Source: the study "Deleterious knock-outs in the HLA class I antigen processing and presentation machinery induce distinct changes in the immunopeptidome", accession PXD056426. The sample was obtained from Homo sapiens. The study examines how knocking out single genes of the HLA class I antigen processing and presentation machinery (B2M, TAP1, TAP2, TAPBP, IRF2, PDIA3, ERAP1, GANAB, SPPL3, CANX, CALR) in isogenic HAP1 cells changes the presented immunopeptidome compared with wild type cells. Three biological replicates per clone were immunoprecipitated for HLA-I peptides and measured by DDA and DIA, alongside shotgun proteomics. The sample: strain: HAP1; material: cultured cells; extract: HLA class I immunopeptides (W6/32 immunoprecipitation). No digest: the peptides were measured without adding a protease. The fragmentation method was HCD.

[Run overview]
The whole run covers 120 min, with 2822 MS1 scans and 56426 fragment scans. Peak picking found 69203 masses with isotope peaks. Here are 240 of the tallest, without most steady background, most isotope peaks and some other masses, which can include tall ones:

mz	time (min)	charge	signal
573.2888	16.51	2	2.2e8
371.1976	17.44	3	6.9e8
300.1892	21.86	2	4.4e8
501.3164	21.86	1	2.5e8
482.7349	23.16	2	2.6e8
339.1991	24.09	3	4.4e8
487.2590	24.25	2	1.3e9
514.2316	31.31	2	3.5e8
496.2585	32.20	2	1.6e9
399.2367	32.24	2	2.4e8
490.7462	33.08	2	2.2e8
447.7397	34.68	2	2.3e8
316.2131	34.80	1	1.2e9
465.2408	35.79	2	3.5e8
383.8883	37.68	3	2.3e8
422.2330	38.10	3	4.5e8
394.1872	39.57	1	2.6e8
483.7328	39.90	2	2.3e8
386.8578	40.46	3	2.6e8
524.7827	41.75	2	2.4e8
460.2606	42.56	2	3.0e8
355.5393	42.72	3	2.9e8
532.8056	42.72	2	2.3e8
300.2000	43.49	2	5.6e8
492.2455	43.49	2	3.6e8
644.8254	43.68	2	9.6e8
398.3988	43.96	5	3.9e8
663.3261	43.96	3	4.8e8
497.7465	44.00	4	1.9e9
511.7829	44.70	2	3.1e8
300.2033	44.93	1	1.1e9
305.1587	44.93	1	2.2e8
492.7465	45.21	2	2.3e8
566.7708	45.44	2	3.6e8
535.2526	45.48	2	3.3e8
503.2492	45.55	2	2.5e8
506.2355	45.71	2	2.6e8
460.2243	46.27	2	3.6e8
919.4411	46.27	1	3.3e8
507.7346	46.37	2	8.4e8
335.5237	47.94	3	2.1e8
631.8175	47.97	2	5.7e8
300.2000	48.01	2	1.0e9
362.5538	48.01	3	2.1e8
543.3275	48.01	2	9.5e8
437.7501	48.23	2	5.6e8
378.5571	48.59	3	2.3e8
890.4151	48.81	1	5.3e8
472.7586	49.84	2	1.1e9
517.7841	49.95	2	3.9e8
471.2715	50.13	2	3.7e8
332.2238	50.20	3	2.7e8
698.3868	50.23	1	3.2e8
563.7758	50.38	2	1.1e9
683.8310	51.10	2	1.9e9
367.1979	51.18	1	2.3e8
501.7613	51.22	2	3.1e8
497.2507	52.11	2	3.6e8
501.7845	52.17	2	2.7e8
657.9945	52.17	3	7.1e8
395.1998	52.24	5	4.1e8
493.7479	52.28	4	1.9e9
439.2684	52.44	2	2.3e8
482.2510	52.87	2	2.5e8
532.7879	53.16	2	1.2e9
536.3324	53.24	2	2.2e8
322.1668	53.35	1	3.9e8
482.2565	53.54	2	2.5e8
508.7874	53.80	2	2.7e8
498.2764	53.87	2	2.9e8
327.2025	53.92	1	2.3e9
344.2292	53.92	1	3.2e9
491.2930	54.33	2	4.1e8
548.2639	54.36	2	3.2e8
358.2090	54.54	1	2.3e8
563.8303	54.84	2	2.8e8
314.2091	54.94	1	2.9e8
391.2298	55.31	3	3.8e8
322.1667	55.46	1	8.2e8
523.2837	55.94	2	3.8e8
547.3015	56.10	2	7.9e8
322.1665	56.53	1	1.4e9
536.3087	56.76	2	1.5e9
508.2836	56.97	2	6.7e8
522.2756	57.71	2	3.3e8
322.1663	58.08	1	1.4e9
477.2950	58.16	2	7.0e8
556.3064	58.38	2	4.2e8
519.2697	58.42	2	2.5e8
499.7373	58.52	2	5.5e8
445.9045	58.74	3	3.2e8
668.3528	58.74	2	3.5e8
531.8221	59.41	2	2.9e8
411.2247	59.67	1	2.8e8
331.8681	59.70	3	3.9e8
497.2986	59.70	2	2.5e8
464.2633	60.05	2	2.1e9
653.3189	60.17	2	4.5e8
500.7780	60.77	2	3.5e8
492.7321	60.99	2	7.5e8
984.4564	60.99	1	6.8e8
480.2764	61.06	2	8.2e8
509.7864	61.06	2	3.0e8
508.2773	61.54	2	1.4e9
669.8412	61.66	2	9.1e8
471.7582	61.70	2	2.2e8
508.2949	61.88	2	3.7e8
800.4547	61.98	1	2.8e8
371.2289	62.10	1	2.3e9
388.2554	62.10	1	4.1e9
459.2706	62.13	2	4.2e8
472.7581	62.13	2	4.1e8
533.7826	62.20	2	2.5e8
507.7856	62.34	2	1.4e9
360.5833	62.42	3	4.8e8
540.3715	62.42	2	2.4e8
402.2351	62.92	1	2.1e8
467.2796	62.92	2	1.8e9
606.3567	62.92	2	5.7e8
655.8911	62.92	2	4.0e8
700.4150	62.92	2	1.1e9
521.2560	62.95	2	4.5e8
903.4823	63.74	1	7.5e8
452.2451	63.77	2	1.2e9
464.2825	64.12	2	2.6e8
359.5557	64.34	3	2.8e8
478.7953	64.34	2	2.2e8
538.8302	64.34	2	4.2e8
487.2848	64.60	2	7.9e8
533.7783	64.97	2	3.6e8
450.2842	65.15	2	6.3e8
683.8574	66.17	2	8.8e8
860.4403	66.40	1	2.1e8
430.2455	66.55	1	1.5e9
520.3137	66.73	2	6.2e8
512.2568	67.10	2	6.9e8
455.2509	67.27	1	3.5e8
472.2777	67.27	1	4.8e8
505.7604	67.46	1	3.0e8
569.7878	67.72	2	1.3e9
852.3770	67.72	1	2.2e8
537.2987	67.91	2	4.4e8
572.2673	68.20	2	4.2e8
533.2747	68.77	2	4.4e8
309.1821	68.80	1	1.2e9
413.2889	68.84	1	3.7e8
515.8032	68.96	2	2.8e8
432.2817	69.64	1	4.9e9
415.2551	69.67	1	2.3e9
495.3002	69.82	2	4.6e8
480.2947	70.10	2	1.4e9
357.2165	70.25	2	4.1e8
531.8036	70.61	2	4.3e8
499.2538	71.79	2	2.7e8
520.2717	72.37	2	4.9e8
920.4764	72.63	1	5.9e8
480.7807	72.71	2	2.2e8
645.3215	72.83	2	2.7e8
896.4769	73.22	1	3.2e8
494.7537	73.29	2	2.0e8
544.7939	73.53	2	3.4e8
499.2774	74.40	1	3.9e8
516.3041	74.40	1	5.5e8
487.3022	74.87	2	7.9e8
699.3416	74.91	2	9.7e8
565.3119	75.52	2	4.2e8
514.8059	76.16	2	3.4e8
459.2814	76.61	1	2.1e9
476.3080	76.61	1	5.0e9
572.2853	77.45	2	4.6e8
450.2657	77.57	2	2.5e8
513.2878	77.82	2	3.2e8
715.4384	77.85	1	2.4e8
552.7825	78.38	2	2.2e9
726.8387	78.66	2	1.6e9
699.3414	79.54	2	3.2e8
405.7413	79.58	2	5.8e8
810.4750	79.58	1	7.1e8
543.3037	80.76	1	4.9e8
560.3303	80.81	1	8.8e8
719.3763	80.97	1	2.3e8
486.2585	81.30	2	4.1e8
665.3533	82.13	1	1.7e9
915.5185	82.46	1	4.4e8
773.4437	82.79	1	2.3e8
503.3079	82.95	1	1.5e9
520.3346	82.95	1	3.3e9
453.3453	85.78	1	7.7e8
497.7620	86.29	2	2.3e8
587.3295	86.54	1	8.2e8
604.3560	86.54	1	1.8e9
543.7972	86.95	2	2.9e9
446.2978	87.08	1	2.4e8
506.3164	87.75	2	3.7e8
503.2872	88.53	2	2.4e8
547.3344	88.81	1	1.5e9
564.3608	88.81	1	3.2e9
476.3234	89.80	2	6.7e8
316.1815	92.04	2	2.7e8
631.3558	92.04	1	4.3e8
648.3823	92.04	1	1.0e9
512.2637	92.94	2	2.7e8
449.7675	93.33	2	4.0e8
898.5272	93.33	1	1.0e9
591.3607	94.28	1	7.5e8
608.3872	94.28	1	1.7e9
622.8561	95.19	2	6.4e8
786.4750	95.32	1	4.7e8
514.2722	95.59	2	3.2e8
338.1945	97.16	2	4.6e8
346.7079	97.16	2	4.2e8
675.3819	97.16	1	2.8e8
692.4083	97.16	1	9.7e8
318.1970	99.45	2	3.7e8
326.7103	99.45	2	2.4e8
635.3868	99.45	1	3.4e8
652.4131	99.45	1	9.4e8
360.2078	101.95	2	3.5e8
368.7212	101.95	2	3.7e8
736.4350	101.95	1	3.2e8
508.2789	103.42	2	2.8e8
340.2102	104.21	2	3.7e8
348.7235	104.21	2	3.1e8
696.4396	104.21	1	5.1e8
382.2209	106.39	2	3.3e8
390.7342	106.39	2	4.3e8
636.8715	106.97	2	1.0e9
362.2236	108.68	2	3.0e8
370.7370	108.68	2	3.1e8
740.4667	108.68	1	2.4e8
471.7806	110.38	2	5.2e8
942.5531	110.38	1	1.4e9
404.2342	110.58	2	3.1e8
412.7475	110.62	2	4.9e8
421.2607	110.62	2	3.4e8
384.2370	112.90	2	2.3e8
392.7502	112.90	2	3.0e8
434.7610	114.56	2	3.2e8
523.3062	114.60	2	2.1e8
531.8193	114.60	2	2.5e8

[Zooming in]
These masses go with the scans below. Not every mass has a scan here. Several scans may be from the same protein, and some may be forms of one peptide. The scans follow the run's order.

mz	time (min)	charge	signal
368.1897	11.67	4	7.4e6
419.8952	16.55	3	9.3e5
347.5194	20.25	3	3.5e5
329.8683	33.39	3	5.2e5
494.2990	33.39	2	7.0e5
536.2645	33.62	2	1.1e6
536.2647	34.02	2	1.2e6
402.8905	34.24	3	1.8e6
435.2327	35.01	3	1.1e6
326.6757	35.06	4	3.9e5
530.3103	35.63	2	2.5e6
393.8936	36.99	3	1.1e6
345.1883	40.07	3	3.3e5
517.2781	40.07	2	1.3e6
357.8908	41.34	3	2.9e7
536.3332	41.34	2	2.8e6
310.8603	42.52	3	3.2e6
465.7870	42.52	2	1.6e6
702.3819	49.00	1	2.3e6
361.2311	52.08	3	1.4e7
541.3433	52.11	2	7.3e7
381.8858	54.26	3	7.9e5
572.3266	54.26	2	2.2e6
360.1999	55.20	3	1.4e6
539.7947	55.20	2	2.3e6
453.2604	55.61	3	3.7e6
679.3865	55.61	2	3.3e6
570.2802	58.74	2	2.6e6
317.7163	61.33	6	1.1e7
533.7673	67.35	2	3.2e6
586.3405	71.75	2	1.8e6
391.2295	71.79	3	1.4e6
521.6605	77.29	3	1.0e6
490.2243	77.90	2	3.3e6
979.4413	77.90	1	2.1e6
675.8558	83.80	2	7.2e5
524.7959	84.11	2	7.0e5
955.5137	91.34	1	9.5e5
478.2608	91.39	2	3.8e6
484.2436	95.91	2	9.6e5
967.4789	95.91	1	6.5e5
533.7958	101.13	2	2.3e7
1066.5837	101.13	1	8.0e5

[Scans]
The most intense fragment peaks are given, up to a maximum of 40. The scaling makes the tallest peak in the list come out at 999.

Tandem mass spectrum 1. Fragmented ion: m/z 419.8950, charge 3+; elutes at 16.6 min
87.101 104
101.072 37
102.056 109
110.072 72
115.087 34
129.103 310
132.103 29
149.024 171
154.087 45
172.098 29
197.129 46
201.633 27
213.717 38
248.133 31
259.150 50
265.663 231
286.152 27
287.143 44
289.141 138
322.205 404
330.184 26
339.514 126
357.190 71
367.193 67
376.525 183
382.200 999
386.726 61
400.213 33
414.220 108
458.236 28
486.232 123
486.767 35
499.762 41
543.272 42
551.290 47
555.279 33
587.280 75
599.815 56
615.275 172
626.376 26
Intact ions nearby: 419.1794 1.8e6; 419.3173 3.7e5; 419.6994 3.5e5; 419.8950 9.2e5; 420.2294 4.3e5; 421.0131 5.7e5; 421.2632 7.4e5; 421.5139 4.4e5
Sequences that fit:
1. REAEEARRQL: very high, 99%
Ion assignments:
132.103 y1+
322.205 y5++
386.726 y6++
486.767 y8++
551.290 y9++
286.152 b2+
357.190 b3+
486.232 b4+
615.275 b5+
499.762 b8++
626.376 y5-NH3+
555.279 b9-NH3++
458.236 a4+
587.280 a5+
414.220 prec-NH3+++
101.072 immonium Q
102.056 immonium E

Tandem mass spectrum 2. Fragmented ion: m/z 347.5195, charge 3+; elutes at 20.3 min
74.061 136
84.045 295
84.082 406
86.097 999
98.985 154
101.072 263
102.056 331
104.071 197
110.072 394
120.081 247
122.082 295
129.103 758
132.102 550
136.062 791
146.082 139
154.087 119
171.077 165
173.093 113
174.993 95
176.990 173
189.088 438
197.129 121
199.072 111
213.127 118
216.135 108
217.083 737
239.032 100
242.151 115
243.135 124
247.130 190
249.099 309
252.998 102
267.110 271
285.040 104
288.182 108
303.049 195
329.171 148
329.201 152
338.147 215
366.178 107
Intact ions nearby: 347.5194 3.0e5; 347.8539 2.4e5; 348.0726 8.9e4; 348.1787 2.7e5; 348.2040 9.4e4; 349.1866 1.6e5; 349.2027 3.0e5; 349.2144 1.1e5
Sequences that fit:
1. AEHVESKQL: high, 90%
Ion assignments:
132.102 y1+
338.147 b3+
242.151 y2-H2O+
243.135 y2-NH3+
173.093 a2+
366.178 internal EHV
84.045 immonium E-H2O
84.082 immonium K-NH3
86.097 immonium L/I
101.072 immonium Q
102.056 immonium E
110.072 immonium H

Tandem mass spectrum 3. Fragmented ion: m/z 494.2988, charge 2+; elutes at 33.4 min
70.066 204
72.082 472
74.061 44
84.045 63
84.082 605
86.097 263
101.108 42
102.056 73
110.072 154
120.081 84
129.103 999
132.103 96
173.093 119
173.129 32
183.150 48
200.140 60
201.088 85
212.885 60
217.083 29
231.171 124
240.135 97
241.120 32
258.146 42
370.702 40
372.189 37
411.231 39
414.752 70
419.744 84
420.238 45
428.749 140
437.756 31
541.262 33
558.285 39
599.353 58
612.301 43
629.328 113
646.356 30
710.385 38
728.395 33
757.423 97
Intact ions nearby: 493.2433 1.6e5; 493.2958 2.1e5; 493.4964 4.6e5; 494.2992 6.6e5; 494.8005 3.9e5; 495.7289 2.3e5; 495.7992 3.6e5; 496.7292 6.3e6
Sequences that fit:
1. KESVNAKVL: very high, 99%
Ion assignments:
132.103 y1+
231.171 y2+
258.146 b2+
558.285 b5+
629.328 b6+
757.423 b7+
428.749 b8++
240.135 b2-H2O+
241.120 b2-NH3+
541.262 b5-NH3+
612.301 b6-NH3+
370.702 b7-NH3++
419.744 b8-H2O++
420.238 b8-NH3++
101.108 a1+
372.189 internal SVNA
72.082 immonium V
84.045 immonium E-H2O
84.082 immonium K-NH3
86.097 immonium L/I
102.056 immonium E

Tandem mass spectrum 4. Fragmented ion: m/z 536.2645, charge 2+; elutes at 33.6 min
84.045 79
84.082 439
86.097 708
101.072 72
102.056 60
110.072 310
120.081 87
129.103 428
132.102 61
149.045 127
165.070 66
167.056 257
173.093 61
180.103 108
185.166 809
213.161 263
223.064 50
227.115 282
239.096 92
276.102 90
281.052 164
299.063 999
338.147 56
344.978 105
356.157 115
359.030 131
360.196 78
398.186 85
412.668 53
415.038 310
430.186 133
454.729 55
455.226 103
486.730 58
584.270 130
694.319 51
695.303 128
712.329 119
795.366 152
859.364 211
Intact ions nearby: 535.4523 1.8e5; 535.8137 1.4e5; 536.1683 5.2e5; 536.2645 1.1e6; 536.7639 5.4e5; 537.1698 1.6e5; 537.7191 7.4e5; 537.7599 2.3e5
Sequences that fit:
1. VIM[Oxidation]QEVEHA: very high, 99%
Ion assignments:
227.115 y2+
356.157 y3+
455.226 y4+
584.270 y5+
712.329 y6+
859.364 y7+
430.186 y7++
486.730 y8++
213.161 b2+
360.196 b3+
338.147 y3-H2O+
694.319 y6-H2O+
695.303 y6-NH3+
795.366 y7-CH4SO+
398.186 y7-CH4SO++
454.729 y8-CH4SO++
185.166 a2+
276.102 internal M[Oxidation]Q
84.045 immonium E-H2O
86.097 immonium L/I
101.072 immonium Q
102.056 immonium E
110.072 immonium H

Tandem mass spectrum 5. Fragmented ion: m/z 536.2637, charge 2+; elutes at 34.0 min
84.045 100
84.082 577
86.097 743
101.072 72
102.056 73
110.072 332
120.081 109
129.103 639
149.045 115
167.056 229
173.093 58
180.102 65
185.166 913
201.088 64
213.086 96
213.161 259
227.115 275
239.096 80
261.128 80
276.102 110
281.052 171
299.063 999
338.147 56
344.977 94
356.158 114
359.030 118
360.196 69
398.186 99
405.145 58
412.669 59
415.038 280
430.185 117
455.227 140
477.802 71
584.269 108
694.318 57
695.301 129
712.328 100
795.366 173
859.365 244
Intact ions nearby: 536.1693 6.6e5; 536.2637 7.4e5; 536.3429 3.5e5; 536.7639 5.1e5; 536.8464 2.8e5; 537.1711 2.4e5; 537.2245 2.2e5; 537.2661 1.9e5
Same precursor as scan 4 and at about the same time. Recurring here: that scan's b3+, y2+, y3+, y4+, y5+, y6+, y7+ and y7++.
Sequences that fit:
1. VIM[Oxidation]QEVEHA: very high, 99%
Ion assignments:
227.115 y2+
356.158 y3+
455.227 y4+
584.269 y5+
712.328 y6+
859.365 y7+
430.185 y7++
213.161 b2+
360.196 b3+
338.147 y3-H2O+
694.318 y6-H2O+
695.301 y6-NH3+
795.366 y7-CH4SO+
398.186 y7-CH4SO++
185.166 a2+
261.128 internal IM[Oxidation]
276.102 internal M[Oxidation]Q
405.145 internal M[Oxidation]QE
84.045 immonium E-H2O
86.097 immonium L/I
101.072 immonium Q
102.056 immonium E
110.072 immonium H

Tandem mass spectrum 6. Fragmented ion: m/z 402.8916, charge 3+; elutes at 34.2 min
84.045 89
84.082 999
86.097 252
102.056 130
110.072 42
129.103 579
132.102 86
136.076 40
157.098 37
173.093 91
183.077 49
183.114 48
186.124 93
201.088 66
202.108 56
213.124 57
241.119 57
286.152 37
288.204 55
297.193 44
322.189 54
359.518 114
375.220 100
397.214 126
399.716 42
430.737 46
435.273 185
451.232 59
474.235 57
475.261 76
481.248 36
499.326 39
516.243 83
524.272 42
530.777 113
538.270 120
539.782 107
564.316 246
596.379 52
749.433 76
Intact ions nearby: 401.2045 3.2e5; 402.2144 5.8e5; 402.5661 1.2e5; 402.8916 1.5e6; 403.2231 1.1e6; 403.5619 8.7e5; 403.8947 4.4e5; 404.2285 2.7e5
Sequences that fit:
1. KEAEGKEFRL: very high, 99%
Ion assignments:
132.102 y1+
288.204 y2+
435.273 y3+
564.316 y4+
749.433 y6+
375.220 y6++
475.261 y8++
539.782 y9++
430.737 y7-H2O++
530.777 y9-H2O++
241.119 b2-NH3+
397.214 prec-NH3+++
84.045 immonium E-H2O
84.082 immonium K-NH3
86.097 immonium L/I
102.056 immonium E

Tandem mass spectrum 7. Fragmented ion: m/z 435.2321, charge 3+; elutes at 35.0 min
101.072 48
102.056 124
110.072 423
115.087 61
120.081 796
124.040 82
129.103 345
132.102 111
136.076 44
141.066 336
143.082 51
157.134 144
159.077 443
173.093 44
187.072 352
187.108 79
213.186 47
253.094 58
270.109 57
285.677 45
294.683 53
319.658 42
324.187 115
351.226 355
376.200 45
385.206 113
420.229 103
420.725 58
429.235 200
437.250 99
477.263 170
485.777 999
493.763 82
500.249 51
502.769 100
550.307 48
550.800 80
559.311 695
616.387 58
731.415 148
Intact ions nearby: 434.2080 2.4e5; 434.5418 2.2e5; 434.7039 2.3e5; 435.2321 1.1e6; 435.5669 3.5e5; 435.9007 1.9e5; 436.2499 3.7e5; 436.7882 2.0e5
Sequences that fit:
1. GEFPGDERRKL: very high, 99%
Ion assignments:
132.102 y1+
351.226 y5++
437.250 y7++
485.777 y8++
324.187 y8+++
559.311 y9++
187.072 b2+
477.263 y8-NH3++
550.307 y9-H2O++
550.800 y9-NH3++
159.077 a2+
270.109 internal PGD
102.056 immonium E
120.081 immonium F

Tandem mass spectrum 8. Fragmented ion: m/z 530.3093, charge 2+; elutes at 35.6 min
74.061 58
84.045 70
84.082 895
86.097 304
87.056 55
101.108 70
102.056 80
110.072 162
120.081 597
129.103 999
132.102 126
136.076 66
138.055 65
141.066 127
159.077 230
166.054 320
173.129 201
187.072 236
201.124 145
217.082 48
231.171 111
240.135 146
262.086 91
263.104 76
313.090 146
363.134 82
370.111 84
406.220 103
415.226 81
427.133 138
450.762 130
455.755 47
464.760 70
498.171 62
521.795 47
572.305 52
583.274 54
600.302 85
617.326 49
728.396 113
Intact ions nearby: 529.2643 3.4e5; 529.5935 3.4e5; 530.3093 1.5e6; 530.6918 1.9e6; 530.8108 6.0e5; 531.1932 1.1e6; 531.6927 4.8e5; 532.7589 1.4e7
Sequences that fit:
1. KEENVKTVL: very high, 99%
Ion assignments:
132.102 y1+
231.171 y2+
600.302 b5+
728.396 b6+
415.226 b7++
464.760 b8++
240.135 b2-H2O+
583.274 b5-NH3+
406.220 b7-H2O++
455.755 b8-H2O++
101.108 a1+
572.305 a5+
521.795 prec-NH3++
74.061 immonium T
84.045 immonium E-H2O
84.082 immonium K-NH3
86.097 immonium L/I
87.056 immonium N
102.056 immonium E

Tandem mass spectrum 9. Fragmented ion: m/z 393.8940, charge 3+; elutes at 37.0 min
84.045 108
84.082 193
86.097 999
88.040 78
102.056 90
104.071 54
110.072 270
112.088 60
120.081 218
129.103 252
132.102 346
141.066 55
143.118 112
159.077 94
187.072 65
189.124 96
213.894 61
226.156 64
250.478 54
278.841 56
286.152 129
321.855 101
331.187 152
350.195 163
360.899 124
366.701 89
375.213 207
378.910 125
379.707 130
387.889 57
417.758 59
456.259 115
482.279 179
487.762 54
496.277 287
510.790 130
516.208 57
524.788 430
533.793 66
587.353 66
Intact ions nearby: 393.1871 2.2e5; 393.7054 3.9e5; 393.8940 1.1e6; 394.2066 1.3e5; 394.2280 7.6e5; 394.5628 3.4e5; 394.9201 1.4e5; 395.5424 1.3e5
Sequences that fit:
1. RELGHRLEGL: very high, 99%
Ion assignments:
132.102 y1+
189.124 y2+
587.353 y5+
286.152 b2+
456.259 b4+
375.213 b6++
496.277 b8++
524.788 b9++
366.701 b6-NH3++
487.762 b8-NH3++
387.889 prec-H2O+++
159.077 internal EG-CO
187.072 internal EG
84.045 immonium E-H2O
86.097 immonium L/I
102.056 immonium E
110.072 immonium H
112.088 immonium R-NH3

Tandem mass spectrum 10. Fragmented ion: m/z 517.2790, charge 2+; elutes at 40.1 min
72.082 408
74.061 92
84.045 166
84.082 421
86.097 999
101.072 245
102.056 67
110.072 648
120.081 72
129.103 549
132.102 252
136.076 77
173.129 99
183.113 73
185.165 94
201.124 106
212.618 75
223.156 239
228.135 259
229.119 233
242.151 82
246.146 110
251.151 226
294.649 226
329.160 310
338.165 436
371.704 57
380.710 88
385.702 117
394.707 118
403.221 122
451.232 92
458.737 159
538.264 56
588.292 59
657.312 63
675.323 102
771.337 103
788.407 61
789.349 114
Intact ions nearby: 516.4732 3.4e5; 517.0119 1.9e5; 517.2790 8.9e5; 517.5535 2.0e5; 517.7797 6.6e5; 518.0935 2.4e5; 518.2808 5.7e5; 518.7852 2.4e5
Sequences that fit:
1. HLAEHSLQV: very high, 99%
Ion assignments:
246.146 y2+
251.151 b2+
451.232 b4+
588.292 b5+
294.649 b5++
675.323 b6+
338.165 b6++
788.407 b7+
394.707 b7++
458.737 b8++
228.135 y2-H2O+
229.119 y2-NH3+
657.312 b6-H2O+
329.160 b6-H2O++
385.702 b7-H2O++
223.156 a2+
173.129 internal SL-CO
183.113 internal SL-H2O
201.124 internal SL
242.151 internal LQ
72.082 immonium V
84.045 immonium E-H2O
86.097 immonium L/I
101.072 immonium Q
102.056 immonium E
110.072 immonium H

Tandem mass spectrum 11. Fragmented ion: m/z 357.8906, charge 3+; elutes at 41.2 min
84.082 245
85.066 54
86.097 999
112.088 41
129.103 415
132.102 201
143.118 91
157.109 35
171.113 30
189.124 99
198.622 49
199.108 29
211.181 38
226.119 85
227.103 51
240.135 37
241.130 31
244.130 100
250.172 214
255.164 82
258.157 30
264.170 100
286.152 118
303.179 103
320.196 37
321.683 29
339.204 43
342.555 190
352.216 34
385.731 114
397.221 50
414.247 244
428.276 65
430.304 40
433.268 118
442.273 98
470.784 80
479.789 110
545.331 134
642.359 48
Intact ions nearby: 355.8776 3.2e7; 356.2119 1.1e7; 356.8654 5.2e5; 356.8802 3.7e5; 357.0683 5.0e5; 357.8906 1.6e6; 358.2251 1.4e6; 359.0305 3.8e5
Sequences that fit:
1. REKLDKIGL: very high, 99%
Ion assignments:
132.102 y1+
189.124 y2+
430.304 y4+
545.331 y5+
286.152 b2+
414.247 b3+
264.170 b4++
642.359 b5+
321.683 b5++
385.731 b6++
442.273 b7++
470.784 b8++
171.113 y2-H2O+
397.221 b3-NH3+
198.622 b3-H2O++
255.164 b4-H2O++
433.268 b7-H2O++
258.157 a2+
352.216 prec-NH3+++
244.130 internal DK
84.082 immonium K-NH3
86.097 immonium L/I
112.088 immonium R-NH3

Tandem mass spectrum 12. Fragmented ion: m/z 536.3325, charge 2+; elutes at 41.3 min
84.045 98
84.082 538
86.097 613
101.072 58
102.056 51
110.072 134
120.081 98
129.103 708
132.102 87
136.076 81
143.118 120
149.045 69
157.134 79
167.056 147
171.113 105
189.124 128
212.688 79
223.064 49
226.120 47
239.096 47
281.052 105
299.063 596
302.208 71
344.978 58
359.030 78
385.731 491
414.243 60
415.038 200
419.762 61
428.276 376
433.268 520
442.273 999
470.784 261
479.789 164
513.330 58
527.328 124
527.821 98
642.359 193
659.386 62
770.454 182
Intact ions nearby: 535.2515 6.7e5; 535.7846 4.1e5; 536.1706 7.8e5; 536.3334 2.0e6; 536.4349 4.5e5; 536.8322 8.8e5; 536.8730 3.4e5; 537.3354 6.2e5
Same neutral mass as scan 11, in a different charge state and at about the same time. The peaks in common include scan 11's b3+, b5+, b6++, b7++, b8++, y1+ and y2+.
Sequences that fit:
1. REKLDKIGL: very high, 99%
Ion assignments:
132.102 y1+
189.124 y2+
302.208 y3+
414.243 b3+
527.328 b4+
642.359 b5+
770.454 b6+
385.731 b6++
442.273 b7++
470.784 b8++
171.113 y2-H2O+
433.268 b7-H2O++
527.821 prec-NH3++
84.045 immonium E-H2O
84.082 immonium K-NH3
86.097 immonium L/I
102.056 immonium E

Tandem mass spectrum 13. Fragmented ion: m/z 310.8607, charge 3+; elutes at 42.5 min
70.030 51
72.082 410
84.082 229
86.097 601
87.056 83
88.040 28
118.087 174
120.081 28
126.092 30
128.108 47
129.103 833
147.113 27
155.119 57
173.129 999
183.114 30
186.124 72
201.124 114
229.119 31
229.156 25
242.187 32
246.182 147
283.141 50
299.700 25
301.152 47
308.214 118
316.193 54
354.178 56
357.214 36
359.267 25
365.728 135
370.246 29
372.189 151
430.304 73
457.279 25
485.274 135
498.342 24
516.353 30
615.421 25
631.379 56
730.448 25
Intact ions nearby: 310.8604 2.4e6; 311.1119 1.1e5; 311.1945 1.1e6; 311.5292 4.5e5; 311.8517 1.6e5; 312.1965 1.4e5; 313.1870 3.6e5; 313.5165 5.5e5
Sequences that fit:
1. SLDGKAIKV: very high, 99%
Ion assignments:
118.087 y1+
246.182 y2+
359.267 y3+
430.304 y4+
615.421 y6+
308.214 y6++
730.448 y7+
365.728 y7++
201.124 b2+
229.156 y2-NH3+
299.700 y6-NH3++
357.214 y7-NH3++
183.114 b2-H2O+
173.129 a2+
186.124 internal GK
229.119 internal LD
242.187 internal IK
301.152 internal DGK
370.246 internal GKAI
372.189 internal DGKA
72.082 immonium V
84.082 immonium K-NH3
86.097 immonium L/I
88.040 immonium D

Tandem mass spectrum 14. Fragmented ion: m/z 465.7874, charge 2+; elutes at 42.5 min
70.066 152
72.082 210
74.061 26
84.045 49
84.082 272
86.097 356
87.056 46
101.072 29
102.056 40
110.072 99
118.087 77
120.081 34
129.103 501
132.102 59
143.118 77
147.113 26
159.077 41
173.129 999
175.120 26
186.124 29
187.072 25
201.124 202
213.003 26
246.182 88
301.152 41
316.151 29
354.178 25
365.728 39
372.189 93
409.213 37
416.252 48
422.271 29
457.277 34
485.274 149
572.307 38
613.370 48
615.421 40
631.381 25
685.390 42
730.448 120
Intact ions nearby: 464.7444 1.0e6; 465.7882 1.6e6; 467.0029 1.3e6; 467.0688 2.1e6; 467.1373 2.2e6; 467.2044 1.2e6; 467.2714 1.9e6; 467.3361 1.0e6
Same neutral mass as scan 13, at another charge and at about the same time. Recurring here: that scan's b2+, y1+, y2+, y6+, y7+ and y7++.
Sequences that fit:
1. SLDGKAIKV: very high, 99%
Ion assignments:
118.087 y1+
246.182 y2+
615.421 y6+
730.448 y7+
365.728 y7++
422.271 y8++
201.124 b2+
316.151 b3+
572.307 b6+
685.390 b7+
173.129 a2+
457.277 prec-NH3++
186.124 internal GK
301.152 internal DGK
372.189 internal DGKA
72.082 immonium V
84.082 immonium K-NH3
86.097 immonium L/I

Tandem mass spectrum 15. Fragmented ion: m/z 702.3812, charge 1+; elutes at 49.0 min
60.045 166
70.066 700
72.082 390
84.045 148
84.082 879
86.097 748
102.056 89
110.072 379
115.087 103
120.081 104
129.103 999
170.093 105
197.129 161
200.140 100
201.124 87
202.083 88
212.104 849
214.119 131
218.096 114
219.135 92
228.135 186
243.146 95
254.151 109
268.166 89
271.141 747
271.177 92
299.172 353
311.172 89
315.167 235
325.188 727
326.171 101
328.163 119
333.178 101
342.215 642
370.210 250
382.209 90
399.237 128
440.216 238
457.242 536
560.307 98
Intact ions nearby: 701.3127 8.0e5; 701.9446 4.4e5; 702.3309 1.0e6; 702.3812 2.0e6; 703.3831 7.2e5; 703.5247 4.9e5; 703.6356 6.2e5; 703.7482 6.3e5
Sequences that fit:
1. AAAGVGGSL: very high, 99%
Ion assignments:
219.135 y2+
333.178 y4+
560.307 y7+
214.119 b3+
271.141 b4+
370.210 b5+
201.124 y2-H2O+
315.167 y4-H2O+
115.087 a2+
243.146 a4+
342.215 a5+
202.083 internal GGS
228.135 internal AGV
299.172 internal AAGV
60.045 immonium S
72.082 immonium V
86.097 immonium L/I

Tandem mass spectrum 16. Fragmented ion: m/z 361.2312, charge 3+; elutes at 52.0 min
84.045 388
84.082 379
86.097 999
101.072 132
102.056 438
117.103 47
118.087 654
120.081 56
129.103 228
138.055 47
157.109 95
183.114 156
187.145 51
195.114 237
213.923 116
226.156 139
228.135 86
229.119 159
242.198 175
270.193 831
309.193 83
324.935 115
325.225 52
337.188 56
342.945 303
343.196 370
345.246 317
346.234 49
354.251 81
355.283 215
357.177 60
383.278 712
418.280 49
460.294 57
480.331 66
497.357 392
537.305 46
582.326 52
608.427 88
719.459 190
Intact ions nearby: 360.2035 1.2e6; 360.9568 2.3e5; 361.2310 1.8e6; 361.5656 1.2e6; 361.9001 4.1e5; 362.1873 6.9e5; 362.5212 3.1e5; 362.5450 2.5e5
Sequences that fit:
1. RLLPKVQEV: very high, 99%
Ion assignments:
118.087 y1+
270.193 b2+
383.278 b3+
480.331 b4+
608.427 b5+
354.251 b6++
418.280 b7++
229.119 y2-H2O+
357.177 y3-H2O+
345.246 b6-H2O++
242.198 a2+
355.283 a3+
226.156 internal PK
228.135 internal VQ
325.225 internal PKV
582.326 internal PKVQE
84.045 immonium E-H2O
84.082 immonium K-NH3
86.097 immonium L/I
101.072 immonium Q
102.056 immonium E

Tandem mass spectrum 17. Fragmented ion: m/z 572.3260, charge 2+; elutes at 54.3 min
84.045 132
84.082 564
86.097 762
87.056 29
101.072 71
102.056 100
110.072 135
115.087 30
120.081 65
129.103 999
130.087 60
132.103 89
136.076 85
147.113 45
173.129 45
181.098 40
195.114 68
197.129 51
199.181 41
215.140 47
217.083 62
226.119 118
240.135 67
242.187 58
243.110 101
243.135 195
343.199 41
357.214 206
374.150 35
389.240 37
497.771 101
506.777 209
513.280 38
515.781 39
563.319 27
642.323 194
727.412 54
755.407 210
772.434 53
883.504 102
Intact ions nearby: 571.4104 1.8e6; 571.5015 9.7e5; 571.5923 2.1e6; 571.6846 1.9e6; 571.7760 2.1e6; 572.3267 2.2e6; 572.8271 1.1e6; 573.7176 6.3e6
Sequences that fit:
1. RENLELKEL: very high, 99%
Ion assignments:
132.103 y1+
389.240 y3+
513.280 b4+
642.323 b5+
755.407 b6+
883.504 b7+
506.777 b8++
243.135 y2-H2O+
497.771 b8-H2O++
727.412 a6+
563.319 prec-H2O++
84.045 immonium E-H2O
84.082 immonium K-NH3
86.097 immonium L/I
87.056 immonium N
102.056 immonium E

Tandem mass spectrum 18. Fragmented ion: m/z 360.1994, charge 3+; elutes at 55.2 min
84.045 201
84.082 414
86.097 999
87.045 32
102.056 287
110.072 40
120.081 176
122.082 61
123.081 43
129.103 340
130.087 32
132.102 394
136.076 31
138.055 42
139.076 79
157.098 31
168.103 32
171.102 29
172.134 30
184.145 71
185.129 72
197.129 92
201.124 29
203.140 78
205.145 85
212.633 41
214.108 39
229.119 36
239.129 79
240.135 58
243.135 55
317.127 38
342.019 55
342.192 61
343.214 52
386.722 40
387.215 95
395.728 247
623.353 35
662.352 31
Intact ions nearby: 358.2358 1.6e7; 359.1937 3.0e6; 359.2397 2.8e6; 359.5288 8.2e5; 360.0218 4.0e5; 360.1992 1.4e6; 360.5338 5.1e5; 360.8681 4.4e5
Sequences that fit:
1. KEKFEGVEL: high, 90%
Ion assignments:
132.102 y1+
662.352 b5+
243.135 y2-H2O+
240.135 b2-H2O+
84.045 immonium E-H2O
84.082 immonium K-NH3
86.097 immonium L/I
102.056 immonium E
120.081 immonium F

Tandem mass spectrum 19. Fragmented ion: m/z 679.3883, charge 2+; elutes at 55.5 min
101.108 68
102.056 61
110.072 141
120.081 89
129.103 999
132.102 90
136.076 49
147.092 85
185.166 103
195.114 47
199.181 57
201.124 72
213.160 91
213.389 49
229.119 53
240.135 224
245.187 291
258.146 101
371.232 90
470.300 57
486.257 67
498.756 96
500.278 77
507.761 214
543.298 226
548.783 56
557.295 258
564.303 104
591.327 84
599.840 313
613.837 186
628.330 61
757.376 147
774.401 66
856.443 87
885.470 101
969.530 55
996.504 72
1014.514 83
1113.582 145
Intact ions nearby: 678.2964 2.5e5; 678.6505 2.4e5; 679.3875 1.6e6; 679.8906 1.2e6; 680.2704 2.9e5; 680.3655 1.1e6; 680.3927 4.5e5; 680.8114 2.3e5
Sequences that fit:
1. KELEQEKEVLL: very high, 99%
Ion assignments:
132.102 y1+
245.187 y2+
258.146 b2+
371.232 b3+
500.278 b4+
628.330 b5+
757.376 b6+
885.470 b7+
1014.514 b8+
507.761 b8++
1113.582 b9+
557.295 b9++
613.837 b10++
969.530 y8-H2O+
240.135 b2-H2O+
996.504 b8-H2O+
498.756 b8-H2O++
548.783 b9-NH3++
101.108 a1+
185.166 internal VL-CO
201.124 internal EV-CO
213.160 internal VL
229.119 internal EV
470.300 internal KEVL
486.257 internal EKEV
102.056 immonium E

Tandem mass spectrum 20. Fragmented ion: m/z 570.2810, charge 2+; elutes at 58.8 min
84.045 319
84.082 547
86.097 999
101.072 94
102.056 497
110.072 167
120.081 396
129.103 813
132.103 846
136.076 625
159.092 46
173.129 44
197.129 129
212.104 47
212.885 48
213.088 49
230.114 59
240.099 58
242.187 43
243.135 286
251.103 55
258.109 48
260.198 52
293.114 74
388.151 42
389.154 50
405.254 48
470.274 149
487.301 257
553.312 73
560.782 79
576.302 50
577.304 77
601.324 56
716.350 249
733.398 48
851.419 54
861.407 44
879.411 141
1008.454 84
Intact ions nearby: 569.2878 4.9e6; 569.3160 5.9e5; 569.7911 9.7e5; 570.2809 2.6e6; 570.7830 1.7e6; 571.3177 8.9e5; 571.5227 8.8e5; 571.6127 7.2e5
Sequences that fit:
1. KLTEEDYEL: very high, 99%
Ion assignments:
132.103 y1+
242.187 b2+
601.324 b5+
716.350 b6+
879.411 b7+
1008.454 b8+
243.135 y2-H2O+
861.407 b7-H2O+
851.419 a7+
293.114 internal YE
84.045 immonium E-H2O
84.082 immonium K-NH3
86.097 immonium L/I
102.056 immonium E
136.076 immonium Y

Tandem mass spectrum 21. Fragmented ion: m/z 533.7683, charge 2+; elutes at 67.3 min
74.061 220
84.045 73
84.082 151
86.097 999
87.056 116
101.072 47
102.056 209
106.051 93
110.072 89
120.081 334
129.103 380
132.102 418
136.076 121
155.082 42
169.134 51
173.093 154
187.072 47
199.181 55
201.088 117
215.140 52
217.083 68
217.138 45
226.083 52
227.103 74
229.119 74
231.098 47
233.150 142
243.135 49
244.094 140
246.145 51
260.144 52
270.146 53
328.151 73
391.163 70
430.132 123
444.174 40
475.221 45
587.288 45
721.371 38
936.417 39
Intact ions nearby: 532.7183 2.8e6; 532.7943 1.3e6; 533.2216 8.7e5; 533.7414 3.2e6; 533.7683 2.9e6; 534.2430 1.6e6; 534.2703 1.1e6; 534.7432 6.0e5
Sequences that fit:
1. KMPETFSNL: very high, 99%
Ion assignments:
132.102 y1+
246.145 y2+
260.144 b2+
587.288 b5+
229.119 y2-NH3+
328.151 internal PET
475.221 internal PETF
74.061 immonium T
84.045 immonium E-H2O
84.082 immonium K-NH3
86.097 immonium L/I
87.056 immonium N
102.056 immonium E
120.081 immonium F

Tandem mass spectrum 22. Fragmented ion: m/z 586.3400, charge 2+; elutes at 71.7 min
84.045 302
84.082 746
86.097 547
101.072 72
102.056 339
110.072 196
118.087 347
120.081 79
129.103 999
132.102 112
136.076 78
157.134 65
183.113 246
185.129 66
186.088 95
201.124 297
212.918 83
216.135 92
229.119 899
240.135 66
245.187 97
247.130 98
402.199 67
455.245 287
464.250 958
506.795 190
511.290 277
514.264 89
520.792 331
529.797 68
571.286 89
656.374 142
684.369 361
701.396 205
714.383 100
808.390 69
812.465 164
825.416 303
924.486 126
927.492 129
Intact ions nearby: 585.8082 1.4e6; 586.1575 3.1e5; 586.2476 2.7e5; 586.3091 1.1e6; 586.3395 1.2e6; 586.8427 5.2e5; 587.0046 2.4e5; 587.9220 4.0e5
Sequences that fit:
1. REVEGLKDLL: very high, 99%
Ion assignments:
132.102 y1+
245.187 y2+
514.264 b4+
571.286 b5+
684.369 b6+
812.465 b7+
927.492 b8+
464.250 b8++
520.792 b9++
455.245 b8-H2O++
656.374 a6+
84.045 immonium E-H2O
84.082 immonium K-NH3
86.097 immonium L/I
102.056 immonium E

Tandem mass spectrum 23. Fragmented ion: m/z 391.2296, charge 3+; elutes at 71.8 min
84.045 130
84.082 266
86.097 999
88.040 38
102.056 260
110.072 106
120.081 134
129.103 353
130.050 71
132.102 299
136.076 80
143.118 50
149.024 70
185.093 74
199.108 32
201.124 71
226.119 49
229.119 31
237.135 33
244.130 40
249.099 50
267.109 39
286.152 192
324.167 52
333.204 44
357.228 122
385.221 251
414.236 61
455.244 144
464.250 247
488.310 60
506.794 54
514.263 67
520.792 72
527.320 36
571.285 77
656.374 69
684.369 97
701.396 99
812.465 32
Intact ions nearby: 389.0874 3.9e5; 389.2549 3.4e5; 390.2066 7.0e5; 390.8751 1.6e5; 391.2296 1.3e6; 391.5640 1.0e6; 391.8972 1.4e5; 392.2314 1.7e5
Same neutral mass as scan 22, at another charge and at about the same time. Recurring here: that scan's b4+, b5+, b6+, b7+, b8++, b9++ and y1+.
Sequences that fit:
1. REVEGLKDLL: very high, 99%
Ion assignments:
132.102 y1+
488.310 y4+
286.152 b2+
385.221 b3+
514.263 b4+
571.285 b5+
684.369 b6+
812.465 b7+
464.250 b8++
520.792 b9++
455.244 b8-H2O++
357.228 a3+
656.374 a6+
201.124 internal EV-CO
229.119 internal EV
244.130 internal KD
414.236 internal GLKD
84.045 immonium E-H2O
84.082 immonium K-NH3
86.097 immonium L/I
88.040 immonium D
102.056 immonium E

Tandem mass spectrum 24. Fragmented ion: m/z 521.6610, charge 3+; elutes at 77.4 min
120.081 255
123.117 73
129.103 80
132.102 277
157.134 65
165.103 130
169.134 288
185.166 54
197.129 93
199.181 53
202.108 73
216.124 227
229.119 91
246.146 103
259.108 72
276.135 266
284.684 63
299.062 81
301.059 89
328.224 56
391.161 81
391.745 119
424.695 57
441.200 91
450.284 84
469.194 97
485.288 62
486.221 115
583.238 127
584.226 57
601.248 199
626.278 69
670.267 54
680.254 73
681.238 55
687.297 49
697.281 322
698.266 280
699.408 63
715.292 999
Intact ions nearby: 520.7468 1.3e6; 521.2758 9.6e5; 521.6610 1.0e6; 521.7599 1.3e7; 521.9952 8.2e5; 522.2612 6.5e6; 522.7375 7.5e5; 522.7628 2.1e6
Sequences that fit: unknown

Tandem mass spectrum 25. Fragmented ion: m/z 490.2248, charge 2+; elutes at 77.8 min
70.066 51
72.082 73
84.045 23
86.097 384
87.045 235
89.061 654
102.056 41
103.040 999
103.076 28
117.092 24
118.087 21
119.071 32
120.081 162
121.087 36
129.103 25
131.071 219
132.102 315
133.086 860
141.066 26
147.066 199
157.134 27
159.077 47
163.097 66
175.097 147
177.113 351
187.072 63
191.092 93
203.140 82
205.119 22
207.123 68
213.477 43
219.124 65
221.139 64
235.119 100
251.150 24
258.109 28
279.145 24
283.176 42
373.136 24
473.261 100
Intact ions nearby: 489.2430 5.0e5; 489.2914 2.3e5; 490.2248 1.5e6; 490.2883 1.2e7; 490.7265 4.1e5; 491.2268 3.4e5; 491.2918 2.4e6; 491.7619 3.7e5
Sequences that fit:
1. GEANEEFAL: high, 85%
Ion assignments:
132.102 y1+
203.140 y2+
187.072 b2+
258.109 b3+
159.077 a2+
84.045 immonium E-H2O
86.097 immonium L/I
102.056 immonium E
120.081 immonium F
121.087 immonium F 13C

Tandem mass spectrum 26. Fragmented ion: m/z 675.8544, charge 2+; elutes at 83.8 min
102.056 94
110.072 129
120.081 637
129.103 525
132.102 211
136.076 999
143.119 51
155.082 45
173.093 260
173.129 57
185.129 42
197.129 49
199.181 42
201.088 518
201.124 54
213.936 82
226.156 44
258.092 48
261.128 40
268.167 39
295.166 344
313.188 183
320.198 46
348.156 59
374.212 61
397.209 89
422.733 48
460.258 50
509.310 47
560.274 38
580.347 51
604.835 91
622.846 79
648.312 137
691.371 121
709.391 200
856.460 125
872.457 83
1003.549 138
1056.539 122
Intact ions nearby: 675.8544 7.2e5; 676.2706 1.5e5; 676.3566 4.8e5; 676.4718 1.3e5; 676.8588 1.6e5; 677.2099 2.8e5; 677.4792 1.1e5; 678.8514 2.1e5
Sequences that fit:
1. AEFPSKPVAEYL: very high, 99%
Ion assignments:
132.102 y1+
295.166 y2+
691.371 y6+
1003.549 y9+
201.088 b2+
348.156 b3+
856.460 b8+
1056.539 b10+
173.093 a2+
197.129 internal PV
226.156 internal KP
268.167 internal PVA
313.188 internal PSK
397.209 internal PVAE
460.258 internal FPSK
509.310 internal PSKPV
560.274 internal PVAEY
580.347 internal PSKPVA
102.056 immonium E
120.081 immonium F
136.076 immonium Y

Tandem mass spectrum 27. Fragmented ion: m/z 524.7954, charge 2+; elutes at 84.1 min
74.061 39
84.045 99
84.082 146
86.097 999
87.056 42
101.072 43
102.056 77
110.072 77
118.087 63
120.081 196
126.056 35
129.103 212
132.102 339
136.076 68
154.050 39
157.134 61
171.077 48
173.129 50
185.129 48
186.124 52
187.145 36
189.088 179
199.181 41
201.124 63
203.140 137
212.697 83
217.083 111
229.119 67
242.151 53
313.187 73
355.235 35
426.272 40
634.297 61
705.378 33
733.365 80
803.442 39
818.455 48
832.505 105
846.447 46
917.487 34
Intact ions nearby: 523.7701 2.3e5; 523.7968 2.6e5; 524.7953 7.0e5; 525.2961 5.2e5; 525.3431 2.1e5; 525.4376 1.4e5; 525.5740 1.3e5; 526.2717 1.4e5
Sequences that fit:
1. SENFRVIAL: very high, 99%
Ion assignments:
132.102 y1+
203.140 y2+
832.505 y7+
217.083 b2+
634.297 b5+
733.365 b6+
846.447 b7+
917.487 b8+
185.129 y2-H2O+
189.088 a2+
818.455 a7+
84.045 immonium E-H2O
86.097 immonium L/I
87.056 immonium N
102.056 immonium E
120.081 immonium F

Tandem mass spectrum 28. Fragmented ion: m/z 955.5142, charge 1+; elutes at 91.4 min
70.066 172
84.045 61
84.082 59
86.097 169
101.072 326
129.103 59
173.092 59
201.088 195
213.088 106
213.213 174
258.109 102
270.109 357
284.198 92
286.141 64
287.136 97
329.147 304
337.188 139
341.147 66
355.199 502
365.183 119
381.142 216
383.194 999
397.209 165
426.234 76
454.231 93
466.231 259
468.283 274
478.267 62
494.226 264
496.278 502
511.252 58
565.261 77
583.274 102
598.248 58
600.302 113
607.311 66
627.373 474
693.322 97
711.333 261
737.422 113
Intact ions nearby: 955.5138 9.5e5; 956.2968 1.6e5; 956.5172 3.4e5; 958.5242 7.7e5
Sequences that fit:
1. AEQPDGLIL: very high, 98%
Ion assignments:
627.373 y6+
201.088 b2+
329.147 b3+
598.248 b6+
711.333 b7+
737.422 y7-H2O+
693.322 b7-H2O+
173.092 a2+
270.109 internal PDG
284.198 internal GLI
286.141 internal DGL
341.147 internal QPD
383.194 internal PDGL
496.278 internal PDGLI
70.066 immonium P
84.045 immonium E-H2O
86.097 immonium L/I
101.072 immonium Q

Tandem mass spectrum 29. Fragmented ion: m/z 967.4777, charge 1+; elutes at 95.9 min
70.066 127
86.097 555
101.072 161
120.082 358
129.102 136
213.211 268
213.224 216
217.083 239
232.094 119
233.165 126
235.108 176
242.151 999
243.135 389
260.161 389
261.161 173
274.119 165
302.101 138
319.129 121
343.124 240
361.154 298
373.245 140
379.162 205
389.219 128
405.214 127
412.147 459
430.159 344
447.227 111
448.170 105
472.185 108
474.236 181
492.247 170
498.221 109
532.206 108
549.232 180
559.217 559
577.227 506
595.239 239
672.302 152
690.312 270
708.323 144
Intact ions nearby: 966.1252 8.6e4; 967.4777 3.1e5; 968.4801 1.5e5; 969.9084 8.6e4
Sequences that fit:
1. SESGSFLQL: very high, 99%
Ion assignments:
260.161 y2+
373.245 y3+
217.083 b2+
448.170 b5+
595.239 b6+
708.323 b7+
242.151 y2-H2O+
343.124 b4-H2O+
430.159 b5-H2O+
577.227 b6-H2O+
690.312 b7-H2O+
232.094 internal SGS
379.162 internal SGSF
389.219 internal FLQ
405.214 internal GSFL
86.097 immonium L/I
101.072 immonium Q
120.082 immonium F

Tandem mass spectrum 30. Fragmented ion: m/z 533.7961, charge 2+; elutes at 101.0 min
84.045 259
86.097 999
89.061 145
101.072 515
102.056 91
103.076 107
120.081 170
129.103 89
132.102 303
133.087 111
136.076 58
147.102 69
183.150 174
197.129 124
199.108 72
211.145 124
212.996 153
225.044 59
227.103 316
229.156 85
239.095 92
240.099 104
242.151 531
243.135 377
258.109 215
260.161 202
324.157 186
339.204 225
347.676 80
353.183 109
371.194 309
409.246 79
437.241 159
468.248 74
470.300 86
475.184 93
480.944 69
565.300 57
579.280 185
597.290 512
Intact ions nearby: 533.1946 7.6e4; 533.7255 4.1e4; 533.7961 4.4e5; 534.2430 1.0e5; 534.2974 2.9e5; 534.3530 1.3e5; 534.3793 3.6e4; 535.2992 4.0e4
Sequences that fit:
1. QEIPEPLQL: very high, 99%
Ion assignments:
132.102 y1+
260.161 y2+
470.300 y4+
258.109 b2+
371.194 b3+
468.248 b4+
597.290 b5+
242.151 y2-H2O+
243.135 y2-NH3+
240.099 b2-H2O+
353.183 b3-H2O+
579.280 b5-H2O+
101.072 a1+
183.150 internal IP-CO
199.108 internal PE-CO
211.145 internal IP
227.103 internal PE
324.157 internal PEP
339.204 internal PLQ
437.241 internal IPEP
565.300 internal PEPLQ
84.045 immonium E-H2O
86.097 immonium L/I
102.056 immonium E

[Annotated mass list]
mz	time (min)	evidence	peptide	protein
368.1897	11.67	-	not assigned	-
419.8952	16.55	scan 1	REAEEARRQL	ARHGEF2
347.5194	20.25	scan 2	AEHVESKQL	CCT6B
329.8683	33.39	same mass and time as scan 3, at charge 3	KESVNAKVL	USP14
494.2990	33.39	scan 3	KESVNAKVL	USP14
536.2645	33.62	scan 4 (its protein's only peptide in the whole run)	VIM[Oxidation]QEVEHA	PARM1 (rests on one peptide)
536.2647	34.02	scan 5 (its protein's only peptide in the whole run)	VIM[Oxidation]QEVEHA	PARM1 (rests on one peptide)
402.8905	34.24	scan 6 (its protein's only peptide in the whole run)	KEAEGKEFRL	TBC1D31 (rests on one peptide)
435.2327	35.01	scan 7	GEFPGDERRKL	XRCC1
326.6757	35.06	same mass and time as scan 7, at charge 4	GEFPGDERRKL	XRCC1
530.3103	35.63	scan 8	KEENVKTVL	CPS1
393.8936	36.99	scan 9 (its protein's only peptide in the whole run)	RELGHRLEGL	CRLF3 (rests on one peptide)
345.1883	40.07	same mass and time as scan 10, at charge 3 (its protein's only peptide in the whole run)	HLAEHSLQV	SEC22C (rests on one peptide)
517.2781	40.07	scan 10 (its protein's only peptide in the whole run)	HLAEHSLQV	SEC22C (rests on one peptide)
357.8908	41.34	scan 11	REKLDKIGL	TFAP2C (or a close relative)
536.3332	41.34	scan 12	REKLDKIGL	TFAP2C (or a close relative)
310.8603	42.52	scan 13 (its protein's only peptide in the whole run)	SLDGKAIKV	RBMX (or a close relative) (rests on one peptide)
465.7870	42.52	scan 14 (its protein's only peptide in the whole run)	SLDGKAIKV	RBMX (or a close relative) (rests on one peptide)
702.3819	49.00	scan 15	AAAGVGGSL	LZTS2
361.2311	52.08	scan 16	RLLPKVQEV	SAPCD2
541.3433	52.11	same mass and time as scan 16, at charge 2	RLLPKVQEV	SAPCD2
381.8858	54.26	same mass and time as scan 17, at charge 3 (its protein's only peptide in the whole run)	RENLELKEL	CCDC85C (rests on one peptide)
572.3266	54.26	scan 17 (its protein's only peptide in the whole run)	RENLELKEL	CCDC85C (rests on one peptide)
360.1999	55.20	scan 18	KEKFEGVEL	USP14
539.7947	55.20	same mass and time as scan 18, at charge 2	KEKFEGVEL	USP14
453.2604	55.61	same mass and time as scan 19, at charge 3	KELEQEKEVLL	SAPCD2
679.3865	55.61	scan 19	KELEQEKEVLL	SAPCD2
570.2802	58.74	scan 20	KLTEEDYEL	SLC7A3
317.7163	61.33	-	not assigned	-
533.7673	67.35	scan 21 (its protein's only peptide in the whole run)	KMPETFSNL	NDFIP1 (rests on one peptide)
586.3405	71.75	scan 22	REVEGLKDLL	ARHGEF2
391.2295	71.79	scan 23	REVEGLKDLL	ARHGEF2
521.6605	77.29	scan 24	not assigned	-
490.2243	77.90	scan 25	GEANEEFAL	AUP1
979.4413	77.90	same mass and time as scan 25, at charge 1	GEANEEFAL	AUP1
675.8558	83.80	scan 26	AEFPSKPVAEYL	TFAP2C
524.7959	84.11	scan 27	SENFRVIAL	VWA8
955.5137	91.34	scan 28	AEQPDGLIL	CPS1
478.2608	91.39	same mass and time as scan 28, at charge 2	AEQPDGLIL	CPS1
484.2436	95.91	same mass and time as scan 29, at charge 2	SESGSFLQL	TTC27
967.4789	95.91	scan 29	SESGSFLQL	TTC27
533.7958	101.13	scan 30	QEIPEPLQL	NUP205
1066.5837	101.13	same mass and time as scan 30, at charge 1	QEIPEPLQL	NUP205

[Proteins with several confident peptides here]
- Scans 1, 22 and 23: 2 peptides of Rho guanine nucleotide exchange factor 2 (ARHGEF2, Q92974). These scans cover residues 660-669 and 851-860 of its 986 residues.
- Scans 3 and 18: 2 peptides of Ubiquitin carboxyl-terminal hydrolase 14 (USP14, P54578). These scans cover residues 12-20 and 336-344 of its 494 residues.
- Scans 8 and 28: 2 peptides of Carbamoyl-phosphate synthase [ammonia], mitochondrial (CPS1, P31327). These scans cover residues 453-461 and 498-506 of its 1500 residues.
- Scans 11, 12 and 26: 2 peptides of Transcription factor AP-2 gamma (TFAP2C, Q92754). These scans cover residues 279-287 and 323-334 of its 450 residues. 1 of the peptides could also come from a close relative.
- Scans 16 and 19: 2 peptides of Suppressor APC domain-containing protein 2 (SAPCD2, Q86UD0). These scans cover residues 233-243 and 290-298 of its 394 residues.